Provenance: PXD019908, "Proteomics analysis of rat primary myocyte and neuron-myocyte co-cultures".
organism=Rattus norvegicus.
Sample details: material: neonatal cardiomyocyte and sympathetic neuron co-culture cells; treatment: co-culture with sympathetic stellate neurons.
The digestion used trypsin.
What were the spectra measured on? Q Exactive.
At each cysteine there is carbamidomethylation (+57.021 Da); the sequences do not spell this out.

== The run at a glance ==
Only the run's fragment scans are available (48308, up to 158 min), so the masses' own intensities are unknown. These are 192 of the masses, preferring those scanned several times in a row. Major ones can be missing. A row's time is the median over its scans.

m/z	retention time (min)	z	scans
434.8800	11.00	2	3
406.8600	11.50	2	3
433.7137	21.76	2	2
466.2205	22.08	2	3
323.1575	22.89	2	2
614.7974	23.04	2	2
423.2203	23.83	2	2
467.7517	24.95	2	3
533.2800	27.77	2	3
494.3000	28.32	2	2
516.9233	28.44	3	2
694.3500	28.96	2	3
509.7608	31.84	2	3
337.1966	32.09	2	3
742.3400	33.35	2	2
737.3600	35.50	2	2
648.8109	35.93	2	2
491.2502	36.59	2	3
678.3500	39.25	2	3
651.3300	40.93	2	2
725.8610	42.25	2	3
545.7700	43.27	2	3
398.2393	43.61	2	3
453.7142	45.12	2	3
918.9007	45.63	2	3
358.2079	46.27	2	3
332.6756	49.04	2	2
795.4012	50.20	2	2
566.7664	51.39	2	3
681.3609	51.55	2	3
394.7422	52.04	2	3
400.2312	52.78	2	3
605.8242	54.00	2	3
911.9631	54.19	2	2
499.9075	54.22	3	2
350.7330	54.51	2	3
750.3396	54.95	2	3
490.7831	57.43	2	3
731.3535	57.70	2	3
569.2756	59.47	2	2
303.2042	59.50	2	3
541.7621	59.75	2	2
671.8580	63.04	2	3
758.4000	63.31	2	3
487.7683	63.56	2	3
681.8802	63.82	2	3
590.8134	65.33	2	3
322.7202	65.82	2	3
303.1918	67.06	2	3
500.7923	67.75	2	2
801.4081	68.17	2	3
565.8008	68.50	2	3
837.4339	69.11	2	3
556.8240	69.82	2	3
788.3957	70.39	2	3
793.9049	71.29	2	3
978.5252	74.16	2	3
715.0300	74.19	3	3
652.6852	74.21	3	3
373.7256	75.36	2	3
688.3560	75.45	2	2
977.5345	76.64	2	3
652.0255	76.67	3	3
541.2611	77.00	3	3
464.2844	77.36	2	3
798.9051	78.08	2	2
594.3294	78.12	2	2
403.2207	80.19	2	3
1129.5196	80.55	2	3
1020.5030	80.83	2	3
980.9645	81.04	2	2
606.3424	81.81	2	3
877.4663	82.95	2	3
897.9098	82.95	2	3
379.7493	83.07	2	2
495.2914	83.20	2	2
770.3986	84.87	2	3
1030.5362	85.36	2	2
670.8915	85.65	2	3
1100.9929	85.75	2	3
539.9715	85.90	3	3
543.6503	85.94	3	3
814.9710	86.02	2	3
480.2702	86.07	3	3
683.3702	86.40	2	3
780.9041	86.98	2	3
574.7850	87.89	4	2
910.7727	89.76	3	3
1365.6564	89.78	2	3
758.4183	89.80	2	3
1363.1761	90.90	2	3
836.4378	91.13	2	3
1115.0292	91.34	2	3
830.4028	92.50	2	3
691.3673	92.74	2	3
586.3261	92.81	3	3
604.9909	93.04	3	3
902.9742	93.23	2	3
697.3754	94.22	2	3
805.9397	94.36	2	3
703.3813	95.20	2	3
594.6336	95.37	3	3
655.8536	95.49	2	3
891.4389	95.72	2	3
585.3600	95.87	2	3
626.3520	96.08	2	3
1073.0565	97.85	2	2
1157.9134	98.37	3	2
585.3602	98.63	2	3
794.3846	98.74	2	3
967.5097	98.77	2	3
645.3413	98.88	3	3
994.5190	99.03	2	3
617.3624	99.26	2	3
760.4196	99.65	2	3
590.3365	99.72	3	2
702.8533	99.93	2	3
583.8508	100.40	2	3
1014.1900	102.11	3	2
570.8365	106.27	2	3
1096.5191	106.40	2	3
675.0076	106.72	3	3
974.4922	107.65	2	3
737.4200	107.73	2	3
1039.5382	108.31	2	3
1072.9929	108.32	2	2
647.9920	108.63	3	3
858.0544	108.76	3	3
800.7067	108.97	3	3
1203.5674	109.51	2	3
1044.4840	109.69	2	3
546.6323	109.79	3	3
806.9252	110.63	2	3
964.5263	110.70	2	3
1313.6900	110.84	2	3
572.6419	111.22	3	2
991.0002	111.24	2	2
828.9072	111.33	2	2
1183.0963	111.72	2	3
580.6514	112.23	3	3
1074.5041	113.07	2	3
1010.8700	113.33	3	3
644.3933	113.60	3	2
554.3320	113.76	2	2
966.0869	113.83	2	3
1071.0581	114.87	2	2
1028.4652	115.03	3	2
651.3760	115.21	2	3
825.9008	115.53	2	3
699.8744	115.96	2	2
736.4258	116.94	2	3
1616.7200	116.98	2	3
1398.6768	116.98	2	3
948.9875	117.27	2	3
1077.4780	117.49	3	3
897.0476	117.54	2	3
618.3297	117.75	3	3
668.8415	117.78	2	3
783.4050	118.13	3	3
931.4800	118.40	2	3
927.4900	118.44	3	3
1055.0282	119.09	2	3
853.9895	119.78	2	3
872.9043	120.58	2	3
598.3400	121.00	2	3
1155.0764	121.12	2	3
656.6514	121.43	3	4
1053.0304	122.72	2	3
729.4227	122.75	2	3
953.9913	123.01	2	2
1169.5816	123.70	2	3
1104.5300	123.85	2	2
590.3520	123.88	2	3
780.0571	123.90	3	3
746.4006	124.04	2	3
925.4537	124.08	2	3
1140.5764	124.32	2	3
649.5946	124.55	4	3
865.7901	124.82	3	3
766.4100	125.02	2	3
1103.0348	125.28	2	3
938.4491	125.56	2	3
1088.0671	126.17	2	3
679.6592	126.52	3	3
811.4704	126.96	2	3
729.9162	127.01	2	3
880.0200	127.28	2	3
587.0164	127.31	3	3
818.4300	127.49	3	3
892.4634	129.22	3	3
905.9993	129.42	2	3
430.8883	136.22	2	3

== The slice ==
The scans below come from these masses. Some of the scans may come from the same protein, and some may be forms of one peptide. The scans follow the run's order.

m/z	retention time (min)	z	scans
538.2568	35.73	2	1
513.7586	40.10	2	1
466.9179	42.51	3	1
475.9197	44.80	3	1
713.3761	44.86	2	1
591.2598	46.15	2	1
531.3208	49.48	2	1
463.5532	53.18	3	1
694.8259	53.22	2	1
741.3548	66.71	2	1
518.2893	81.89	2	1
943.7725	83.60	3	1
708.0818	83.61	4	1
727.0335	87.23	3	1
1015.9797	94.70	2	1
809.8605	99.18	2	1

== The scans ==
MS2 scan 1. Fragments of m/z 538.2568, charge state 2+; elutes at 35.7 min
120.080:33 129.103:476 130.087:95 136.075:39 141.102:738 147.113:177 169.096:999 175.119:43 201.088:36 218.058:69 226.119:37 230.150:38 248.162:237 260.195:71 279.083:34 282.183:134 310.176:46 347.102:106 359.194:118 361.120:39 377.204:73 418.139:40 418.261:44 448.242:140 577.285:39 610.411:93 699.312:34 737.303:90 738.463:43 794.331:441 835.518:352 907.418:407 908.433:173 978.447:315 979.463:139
Suggested sequence: PALGCEAETK
Confidence: 99%
From: Cation-independent mannose-6-phosphate receptor (Igf2r, G3V824)
Fragment assignments:
m/z 147.113: y1+
m/z 248.162: y2+
m/z 377.204: y3+
m/z 448.242: y4+
m/z 577.285: y5+
m/z 737.303: y6+
m/z 794.331: y7+
m/z 907.418: y8+
m/z 978.447: y9+
m/z 169.096: b2+
m/z 282.183: b3+
m/z 699.312: b7+
m/z 129.103: y1-H2O+
m/z 130.087: y1-NH3+
m/z 230.150: y2-H2O+
m/z 359.194: y3-H2O+
m/z 141.102: a2+
m/z 201.088: int EA
m/z 218.058: int GC
m/z 347.102: int GCE
m/z 361.120: int CEA
m/z 418.139: int GCEA

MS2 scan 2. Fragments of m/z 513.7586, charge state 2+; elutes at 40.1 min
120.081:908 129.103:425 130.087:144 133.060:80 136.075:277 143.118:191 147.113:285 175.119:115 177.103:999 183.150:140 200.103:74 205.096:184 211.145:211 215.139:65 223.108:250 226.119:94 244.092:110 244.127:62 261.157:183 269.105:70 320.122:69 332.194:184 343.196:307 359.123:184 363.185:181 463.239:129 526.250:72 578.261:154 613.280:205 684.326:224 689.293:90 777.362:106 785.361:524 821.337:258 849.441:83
Suggested sequence: AGITASYSEK
Confidence: 99%
From: Cation-independent mannose-6-phosphate receptor (Igf2r, G3V824)
Fragment assignments:
m/z 147.113: y1+
m/z 363.185: y3+
m/z 526.250: y4+
m/z 613.280: y5+
m/z 684.326: y6+
m/z 785.361: y7+
m/z 343.196: b4+
m/z 129.103: y1-H2O+
m/z 130.087: y1-NH3+
m/z 136.075: Y immonium

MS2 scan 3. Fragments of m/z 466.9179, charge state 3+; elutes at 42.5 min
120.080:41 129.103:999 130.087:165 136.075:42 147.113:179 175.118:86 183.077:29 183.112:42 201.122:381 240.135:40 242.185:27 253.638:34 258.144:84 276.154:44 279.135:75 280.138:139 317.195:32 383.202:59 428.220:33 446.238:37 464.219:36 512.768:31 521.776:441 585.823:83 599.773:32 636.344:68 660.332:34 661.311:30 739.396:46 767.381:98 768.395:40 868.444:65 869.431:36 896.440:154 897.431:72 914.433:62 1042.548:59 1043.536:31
Suggested sequence: DLKPERPVGMEK
Confidence: 99%
From: Cation-independent mannose-6-phosphate receptor (Igf2r, G3V824)
Fragment assignments:
m/z 147.113: y1+
m/z 276.154: y2+
m/z 464.219: y4+
m/z 660.332: y6+
m/z 1042.548: y9+
m/z 521.776: y9++
m/z 585.823: y10++
m/z 739.396: b6+
m/z 129.103: y1-H2O+
m/z 130.087: y1-NH3+
m/z 258.144: y2-H2O+
m/z 512.768: y9-H2O++
m/z 201.122: a2+
m/z 383.202: int PER
m/z 636.344: int PERPVG

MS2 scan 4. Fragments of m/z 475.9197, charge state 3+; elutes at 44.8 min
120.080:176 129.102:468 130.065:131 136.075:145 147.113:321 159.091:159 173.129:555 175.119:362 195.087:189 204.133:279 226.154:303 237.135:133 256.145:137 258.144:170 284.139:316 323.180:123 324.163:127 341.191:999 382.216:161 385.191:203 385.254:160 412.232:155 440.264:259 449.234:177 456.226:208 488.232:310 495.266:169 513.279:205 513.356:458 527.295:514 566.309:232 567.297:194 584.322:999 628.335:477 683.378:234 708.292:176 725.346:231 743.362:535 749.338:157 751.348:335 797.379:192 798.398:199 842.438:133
Suggested sequence: KPWTAVDTSVHGK
Confidence: 99%
From: Cation-independent mannose-6-phosphate receptor (Igf2r, G3V824)
Fragment assignments:
m/z 147.113: y1+
m/z 204.133: y2+
m/z 341.191: y3+
m/z 440.264: y4+
m/z 527.295: y5+
m/z 628.335: y6+
m/z 743.362: y7+
m/z 842.438: y8+
m/z 226.154: b2+
m/z 412.232: b3+
m/z 513.279: b4+
m/z 584.322: b5+
m/z 683.378: b6+
m/z 798.398: b7+
m/z 129.102: y1-H2O+
m/z 323.180: y3-H2O+
m/z 324.163: y3-NH3+
m/z 725.346: y7-H2O+
m/z 495.266: b4-H2O+
m/z 566.309: b5-H2O+
m/z 567.297: b5-NH3+
m/z 195.087: int HG
m/z 237.135: int VH
m/z 256.145: int PW-CO
m/z 284.139: int PW
m/z 159.091: W immonium

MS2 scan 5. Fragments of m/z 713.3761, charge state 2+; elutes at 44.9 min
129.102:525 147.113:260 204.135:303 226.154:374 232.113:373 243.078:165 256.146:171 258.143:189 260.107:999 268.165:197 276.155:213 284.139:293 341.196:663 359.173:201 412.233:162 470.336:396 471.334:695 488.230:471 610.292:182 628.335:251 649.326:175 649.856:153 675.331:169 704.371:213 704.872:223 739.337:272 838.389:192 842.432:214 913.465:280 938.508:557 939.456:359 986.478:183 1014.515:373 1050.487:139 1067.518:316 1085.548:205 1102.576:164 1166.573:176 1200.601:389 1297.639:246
The same neutral mass as scan 4, at another charge and at about the same time. The peaks in common include scan 4's b2+, b3+, y1+, y2+, y3+, y6+ and y8+.
Suggested sequence: KPWTAVDTSVHGK
Confidence: 99%
From: Cation-independent mannose-6-phosphate receptor (Igf2r, G3V824)
Fragment assignments:
m/z 147.113: y1+
m/z 204.135: y2+
m/z 341.196: y3+
m/z 628.335: y6+
m/z 842.432: y8+
m/z 913.465: y9+
m/z 1014.515: y10+
m/z 1200.601: y11+
m/z 1297.639: y12+
m/z 649.326: y12++
m/z 226.154: b2+
m/z 412.233: b3+
m/z 986.478: b9+
m/z 1085.548: b10+
m/z 129.102: y1-H2O+
m/z 704.371: parent-H2O++
m/z 704.872: parent-NH3++

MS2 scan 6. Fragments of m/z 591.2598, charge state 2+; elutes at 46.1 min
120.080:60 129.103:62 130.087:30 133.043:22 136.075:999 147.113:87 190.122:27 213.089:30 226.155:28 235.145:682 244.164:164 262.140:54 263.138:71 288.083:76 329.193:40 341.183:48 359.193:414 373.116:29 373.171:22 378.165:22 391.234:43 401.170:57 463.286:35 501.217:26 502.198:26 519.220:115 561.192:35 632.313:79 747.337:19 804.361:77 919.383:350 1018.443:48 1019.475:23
Suggested sequence: YVDGDLCPDK
Confidence: 99%
From: Cation-independent mannose-6-phosphate receptor (Igf2r, G3V824)
Fragment assignments:
m/z 147.113: y1+
m/z 262.140: y2+
m/z 359.193: y3+
m/z 519.220: y4+
m/z 632.313: y5+
m/z 747.337: y6+
m/z 804.361: y7+
m/z 919.383: y8+
m/z 1018.443: y9+
m/z 263.138: b2+
m/z 378.165: b3+
m/z 129.103: y1-H2O+
m/z 130.087: y1-NH3+
m/z 341.183: y3-H2O+
m/z 501.217: y4-H2O+
m/z 502.198: y4-NH3+
m/z 235.145: a2+
m/z 213.089: int PD
m/z 288.083: int DGD
m/z 373.116: int CPD
m/z 401.170: int DGDL
m/z 133.043: C(cam) immonium
m/z 136.075: Y immonium

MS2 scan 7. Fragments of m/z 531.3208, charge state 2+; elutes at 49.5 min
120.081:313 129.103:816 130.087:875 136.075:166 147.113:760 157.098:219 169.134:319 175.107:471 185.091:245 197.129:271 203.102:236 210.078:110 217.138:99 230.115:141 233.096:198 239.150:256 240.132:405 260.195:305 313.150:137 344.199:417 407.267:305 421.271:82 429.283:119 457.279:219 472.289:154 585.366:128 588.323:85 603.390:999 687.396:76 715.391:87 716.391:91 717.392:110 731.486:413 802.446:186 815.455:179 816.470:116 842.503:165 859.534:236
Suggested sequence: TTQKPVFLK
Confidence: 99%
From: Cation-independent mannose-6-phosphate receptor (Igf2r, G3V824)
Fragment assignments:
m/z 147.113: y1+
m/z 260.195: y2+
m/z 407.267: y3+
m/z 603.390: y5+
m/z 731.486: y6+
m/z 859.534: y7+
m/z 203.102: b2+
m/z 802.446: b7+
m/z 129.103: y1-H2O+
m/z 130.087: y1-NH3+
m/z 842.503: y7-NH3+
m/z 472.289: y8-NH3++
m/z 185.091: b2-H2O+
m/z 313.150: b3-H2O+
m/z 175.107: a2+
m/z 169.134: int PV-CO
m/z 197.129: int PV
m/z 230.115: int TQ
m/z 344.199: int PVF
m/z 457.279: int PVFL
m/z 120.081: F immonium

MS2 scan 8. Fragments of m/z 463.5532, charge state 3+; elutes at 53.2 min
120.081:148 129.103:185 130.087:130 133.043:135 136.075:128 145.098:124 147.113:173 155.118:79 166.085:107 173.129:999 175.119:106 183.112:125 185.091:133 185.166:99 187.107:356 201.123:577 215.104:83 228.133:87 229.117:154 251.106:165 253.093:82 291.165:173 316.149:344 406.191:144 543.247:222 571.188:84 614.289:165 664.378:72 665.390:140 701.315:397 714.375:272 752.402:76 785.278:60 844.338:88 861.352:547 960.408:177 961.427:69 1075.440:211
Suggested sequence: LSLDVCSAHDGSK
Confidence: 99%
From: Cation-independent mannose-6-phosphate receptor (Igf2r, G3V824)
Fragment assignments:
m/z 147.113: y1+
m/z 291.165: y3+
m/z 406.191: y4+
m/z 543.247: y5+
m/z 614.289: y6+
m/z 701.315: y7+
m/z 861.352: y8+
m/z 960.408: y9+
m/z 1075.440: y10+
m/z 201.123: b2+
m/z 129.103: y1-H2O+
m/z 130.087: y1-NH3+
m/z 844.338: y8-NH3+
m/z 183.112: b2-H2O+
m/z 173.129: a2+
m/z 229.117: int LD
m/z 253.093: int HD
m/z 316.149: int SLD
m/z 133.043: C(cam) immonium

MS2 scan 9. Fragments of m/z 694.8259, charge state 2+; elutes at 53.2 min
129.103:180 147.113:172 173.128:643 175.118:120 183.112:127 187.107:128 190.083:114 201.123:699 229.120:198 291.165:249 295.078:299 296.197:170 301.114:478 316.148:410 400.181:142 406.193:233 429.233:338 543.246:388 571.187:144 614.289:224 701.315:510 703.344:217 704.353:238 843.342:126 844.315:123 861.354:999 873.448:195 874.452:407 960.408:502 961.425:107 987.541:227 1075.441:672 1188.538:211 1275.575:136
The same neutral mass as scan 8, at another charge and at about the same time. The peaks in common include that scan's y3+, y4+, y5+, y6+, y7+, y8+, y9+ and y10+.
Suggested sequence: LSLDVCSAHDGSK
Confidence: 99%
From: Cation-independent mannose-6-phosphate receptor (Igf2r, G3V824)
Fragment assignments:
m/z 147.113: y1+
m/z 291.165: y3+
m/z 406.193: y4+
m/z 543.246: y5+
m/z 614.289: y6+
m/z 701.315: y7+
m/z 861.354: y8+
m/z 960.408: y9+
m/z 1075.441: y10+
m/z 1188.538: y11+
m/z 1275.575: y12+
m/z 201.123: b2+
m/z 429.233: b4+
m/z 129.103: y1-H2O+
m/z 843.342: y8-H2O+
m/z 844.315: y8-NH3+
m/z 183.112: b2-H2O+
m/z 296.197: b3-H2O+
m/z 173.128: a2+
m/z 229.120: int LD
m/z 316.148: int SLD
Another precursor seems to contribute: DGQVIGIGAGQQSR, charge 2, m/z 693.36; its peaks: y1+ 175.118, b3+ 301.114, b4+ 400.181, y7+ 703.344, y9+ 873.448

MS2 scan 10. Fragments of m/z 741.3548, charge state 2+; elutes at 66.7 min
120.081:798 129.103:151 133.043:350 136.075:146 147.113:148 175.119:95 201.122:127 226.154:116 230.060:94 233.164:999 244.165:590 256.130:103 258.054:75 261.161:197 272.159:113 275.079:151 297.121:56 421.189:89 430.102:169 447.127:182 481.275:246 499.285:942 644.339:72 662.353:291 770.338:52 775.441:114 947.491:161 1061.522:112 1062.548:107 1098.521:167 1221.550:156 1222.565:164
Suggested sequence: FICNGDIYPGTPK
Confidence: 99%
From: Cation-independent mannose-6-phosphate receptor (Igf2r, G3V824)
Fragment assignments:
m/z 147.113: y1+
m/z 244.165: y2+
m/z 499.285: y5+
m/z 662.353: y6+
m/z 775.441: y7+
m/z 947.491: y9+
m/z 1061.522: y10+
m/z 1221.550: y11+
m/z 261.161: b2+
m/z 421.189: b3+
m/z 129.103: y1-H2O+
m/z 226.154: y2-H2O+
m/z 481.275: y5-H2O+
m/z 644.339: y6-H2O+
m/z 233.164: a2+
m/z 256.130: int PGT
m/z 275.079: int CN
m/z 447.127: int CNGD
m/z 120.081: F immonium
m/z 133.043: C(cam) immonium
m/z 136.075: Y immonium

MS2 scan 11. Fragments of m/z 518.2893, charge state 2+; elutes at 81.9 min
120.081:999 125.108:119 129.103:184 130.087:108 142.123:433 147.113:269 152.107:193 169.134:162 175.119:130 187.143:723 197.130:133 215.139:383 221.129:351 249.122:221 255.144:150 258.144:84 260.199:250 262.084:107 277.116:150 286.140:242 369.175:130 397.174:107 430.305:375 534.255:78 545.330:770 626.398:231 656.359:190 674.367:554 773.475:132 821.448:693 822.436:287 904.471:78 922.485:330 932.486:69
Suggested sequence: LTFEN[+0.9840]GLLK
Confidence: 99%
From: Cation-independent mannose-6-phosphate receptor (Igf2r, G3V824)
Fragment assignments:
m/z 147.113: y1+
m/z 260.199: y2+
m/z 430.305: y4+
m/z 545.330: y5+
m/z 674.367: y6+
m/z 821.448: y7+
m/z 922.485: y8+
m/z 215.139: b2+
m/z 129.103: y1-H2O+
m/z 130.087: y1-NH3+
m/z 656.359: y6-H2O+
m/z 904.471: y8-H2O+
m/z 197.130: b2-H2O+
m/z 187.143: a2+
m/z 221.129: int TF-CO
m/z 249.122: int TF
m/z 286.140: int N[+0.9840]GL
m/z 120.081: F immonium

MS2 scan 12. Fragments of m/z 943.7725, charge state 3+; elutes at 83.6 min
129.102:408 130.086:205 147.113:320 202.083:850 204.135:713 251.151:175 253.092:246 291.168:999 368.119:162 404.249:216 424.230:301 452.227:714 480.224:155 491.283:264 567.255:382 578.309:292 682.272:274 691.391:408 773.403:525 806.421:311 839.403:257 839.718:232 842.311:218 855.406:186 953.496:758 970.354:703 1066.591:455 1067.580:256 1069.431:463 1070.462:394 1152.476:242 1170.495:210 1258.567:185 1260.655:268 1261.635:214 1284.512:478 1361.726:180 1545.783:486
Suggested sequence: SNIHDDCQVTNPSTGHLFDLSSLSGK
Confidence: 99%
From: Cation-independent mannose-6-phosphate receptor (Igf2r, G3V824)
Fragment assignments:
m/z 147.113: y1+
m/z 204.135: y2+
m/z 291.168: y3+
m/z 404.249: y4+
m/z 491.283: y5+
m/z 578.309: y6+
m/z 691.391: y7+
m/z 806.421: y8+
m/z 953.496: y9+
m/z 1066.591: y10+
m/z 1260.655: y12+
m/z 1361.726: y13+
m/z 1545.783: y15+
m/z 773.403: y15++
m/z 202.083: b2+
m/z 452.227: b4+
m/z 567.255: b5+
m/z 682.272: b6+
m/z 842.311: b7+
m/z 970.354: b8+
m/z 1069.431: b9+
m/z 1170.495: b10+
m/z 1284.512: b11+
m/z 129.102: y1-H2O+
m/z 130.086: y1-NH3+
m/z 1152.476: b10-H2O+
m/z 424.230: a4+
m/z 251.151: int IH
m/z 253.092: int HD
m/z 368.119: int HDD
m/z 480.224: int NIHD

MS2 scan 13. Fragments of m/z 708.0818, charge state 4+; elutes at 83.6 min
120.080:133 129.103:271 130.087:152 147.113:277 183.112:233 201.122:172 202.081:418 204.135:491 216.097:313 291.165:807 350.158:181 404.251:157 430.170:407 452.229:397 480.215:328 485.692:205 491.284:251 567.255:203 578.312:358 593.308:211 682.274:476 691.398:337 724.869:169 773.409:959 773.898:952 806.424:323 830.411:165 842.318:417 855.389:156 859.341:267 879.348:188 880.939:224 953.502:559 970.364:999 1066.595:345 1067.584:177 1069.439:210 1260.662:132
Same neutral mass as scan 12, at another charge and at about the same time. Recurring here: scan 12's y5+, y6+, y7+, y8+, y9+, y10+, y12+ and y15++.
Suggested sequence: SNIHDDCQVTNPSTGHLFDLSSLSGK
Confidence: 99%
From: Cation-independent mannose-6-phosphate receptor (Igf2r, G3V824)
Fragment assignments:
m/z 147.113: y1+
m/z 204.135: y2+
m/z 291.165: y3+
m/z 404.251: y4+
m/z 491.284: y5+
m/z 578.312: y6+
m/z 691.398: y7+
m/z 806.424: y8+
m/z 953.502: y9+
m/z 1066.595: y10+
m/z 1260.662: y12+
m/z 724.869: y14++
m/z 773.409: y15++
m/z 830.411: y16++
m/z 880.939: y17++
m/z 202.081: b2+
m/z 452.229: b4+
m/z 567.255: b5+
m/z 682.274: b6+
m/z 842.318: b7+
m/z 970.364: b8+
m/z 485.692: b8++
m/z 1069.439: b9+
m/z 129.103: y1-H2O+
m/z 130.087: y1-NH3+
m/z 593.308: y11-H2O++
m/z 183.112: int VT-H2O
m/z 201.122: int VT
m/z 216.097: int TN
m/z 120.080: F immonium

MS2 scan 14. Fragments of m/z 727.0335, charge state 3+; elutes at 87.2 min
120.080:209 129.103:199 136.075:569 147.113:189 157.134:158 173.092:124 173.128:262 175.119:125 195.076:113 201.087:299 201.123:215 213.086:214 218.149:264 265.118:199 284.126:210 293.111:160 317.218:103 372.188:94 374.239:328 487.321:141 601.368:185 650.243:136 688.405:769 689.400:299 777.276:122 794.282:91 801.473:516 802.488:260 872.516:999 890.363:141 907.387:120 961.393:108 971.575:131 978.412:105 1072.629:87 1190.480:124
Suggested sequence: YENNEGSLAETVAISNLGVAK
Confidence: 99%
From: Cation-independent mannose-6-phosphate receptor (Igf2r, G3V824)
Fragment assignments:
m/z 147.113: y1+
m/z 218.149: y2+
m/z 317.218: y3+
m/z 374.239: y4+
m/z 487.321: y5+
m/z 601.368: y6+
m/z 688.405: y7+
m/z 801.473: y8+
m/z 872.516: y9+
m/z 971.575: y10+
m/z 1072.629: y11+
m/z 293.111: b2+
m/z 650.243: b5+
m/z 794.282: b7+
m/z 907.387: b8+
m/z 978.412: b9+
m/z 129.103: y1-H2O+
m/z 201.123: y2-NH3+
m/z 777.276: b7-NH3+
m/z 890.363: b8-NH3+
m/z 961.393: b9-NH3+
m/z 1190.480: b11-H2O+
m/z 265.118: a2+
m/z 173.092: int AE-CO
m/z 201.087: int AE
m/z 372.188: int SNLG
m/z 136.075: Y immonium

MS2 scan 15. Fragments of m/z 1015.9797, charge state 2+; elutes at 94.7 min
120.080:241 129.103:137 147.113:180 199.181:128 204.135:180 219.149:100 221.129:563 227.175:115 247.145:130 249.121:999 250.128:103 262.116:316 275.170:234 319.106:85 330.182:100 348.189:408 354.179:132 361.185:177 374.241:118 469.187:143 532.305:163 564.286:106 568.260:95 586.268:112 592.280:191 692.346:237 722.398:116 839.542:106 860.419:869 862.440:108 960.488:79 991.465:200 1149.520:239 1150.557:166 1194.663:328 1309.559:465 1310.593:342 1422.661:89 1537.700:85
Suggested sequence: TFVFNICGTMPACGTVAGK
Confidence: 99%
From: Cation-independent mannose-6-phosphate receptor (Igf2r, G3V824)
Fragment assignments:
m/z 147.113: y1+
m/z 204.135: y2+
m/z 275.170: y3+
m/z 374.241: y4+
m/z 532.305: y6+
m/z 692.346: y7+
m/z 860.419: y9+
m/z 991.465: y10+
m/z 1149.520: y12+
m/z 1309.559: y13+
m/z 1422.661: y14+
m/z 249.121: b2+
m/z 348.189: b3+
m/z 722.398: b6+
m/z 129.103: y1-H2O+
m/z 330.182: b3-H2O+
m/z 592.280: b5-NH3+
m/z 221.129: a2+
m/z 219.149: int FV-CO
m/z 247.145: int FV
m/z 262.116: int FN
m/z 319.106: int CGT
m/z 361.185: int VFN
m/z 120.080: F immonium

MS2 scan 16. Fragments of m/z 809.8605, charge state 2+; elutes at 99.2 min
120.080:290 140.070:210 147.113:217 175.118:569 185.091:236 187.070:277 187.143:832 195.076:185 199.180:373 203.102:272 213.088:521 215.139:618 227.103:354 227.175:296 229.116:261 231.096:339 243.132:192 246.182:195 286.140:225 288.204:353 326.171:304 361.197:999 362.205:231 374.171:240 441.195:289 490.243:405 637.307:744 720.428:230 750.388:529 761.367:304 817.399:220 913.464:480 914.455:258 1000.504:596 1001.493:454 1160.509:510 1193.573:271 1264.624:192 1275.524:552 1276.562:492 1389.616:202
Suggested sequence: ETLDCSYLFEWR
Confidence: 99%
From: Cation-independent mannose-6-phosphate receptor (Igf2r, G3V824)
Fragment assignments:
m/z 175.118: y1+
m/z 361.197: y2+
m/z 490.243: y3+
m/z 637.307: y4+
m/z 750.388: y5+
m/z 913.464: y6+
m/z 1000.504: y7+
m/z 1160.509: y8+
m/z 1275.524: y9+
m/z 231.096: b2+
m/z 213.088: b2-H2O+
m/z 326.171: b3-H2O+
m/z 441.195: b4-H2O+
m/z 203.102: a2+
m/z 187.143: int TL-CO
m/z 215.139: int TL
m/z 229.116: int LD
m/z 120.080: F immonium

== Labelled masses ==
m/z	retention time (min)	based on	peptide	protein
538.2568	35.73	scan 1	PALGCEAETK	Igf2r
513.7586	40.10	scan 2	AGITASYSEK	Igf2r
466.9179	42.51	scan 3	DLKPERPVGMEK	Igf2r
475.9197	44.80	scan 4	KPWTAVDTSVHGK	Igf2r
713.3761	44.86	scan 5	KPWTAVDTSVHGK	Igf2r
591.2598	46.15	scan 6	YVDGDLCPDK	Igf2r
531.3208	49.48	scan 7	TTQKPVFLK	Igf2r
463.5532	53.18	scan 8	LSLDVCSAHDGSK	Igf2r
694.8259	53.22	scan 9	LSLDVCSAHDGSK	Igf2r
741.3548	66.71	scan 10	FICNGDIYPGTPK	Igf2r
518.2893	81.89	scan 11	LTFEN[+0.9840]GLLK	Igf2r
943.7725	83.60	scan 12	SNIHDDCQVTNPSTGHLFDLSSLSGK	Igf2r
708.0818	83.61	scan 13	SNIHDDCQVTNPSTGHLFDLSSLSGK	Igf2r
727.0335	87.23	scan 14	YENNEGSLAETVAISNLGVAK	Igf2r
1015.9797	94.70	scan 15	TFVFNICGTMPACGTVAGK	Igf2r
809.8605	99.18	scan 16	ETLDCSYLFEWR	Igf2r

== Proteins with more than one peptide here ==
- Scans 1, 2, 3, 4, 5, 6, 7, 8, 9, 10, 11, 12, 13, 14, 15 and 16: 13 peptides of Cation-independent mannose-6-phosphate receptor (Igf2r, G3V824). These scans cover residues 826-846, 956-984, 990-1001, 1031-1043, 1095-1107, 1256-1268, 1293-1301, 1327-1347, 1446-1455 and 1501-1536 of its 2481 residues.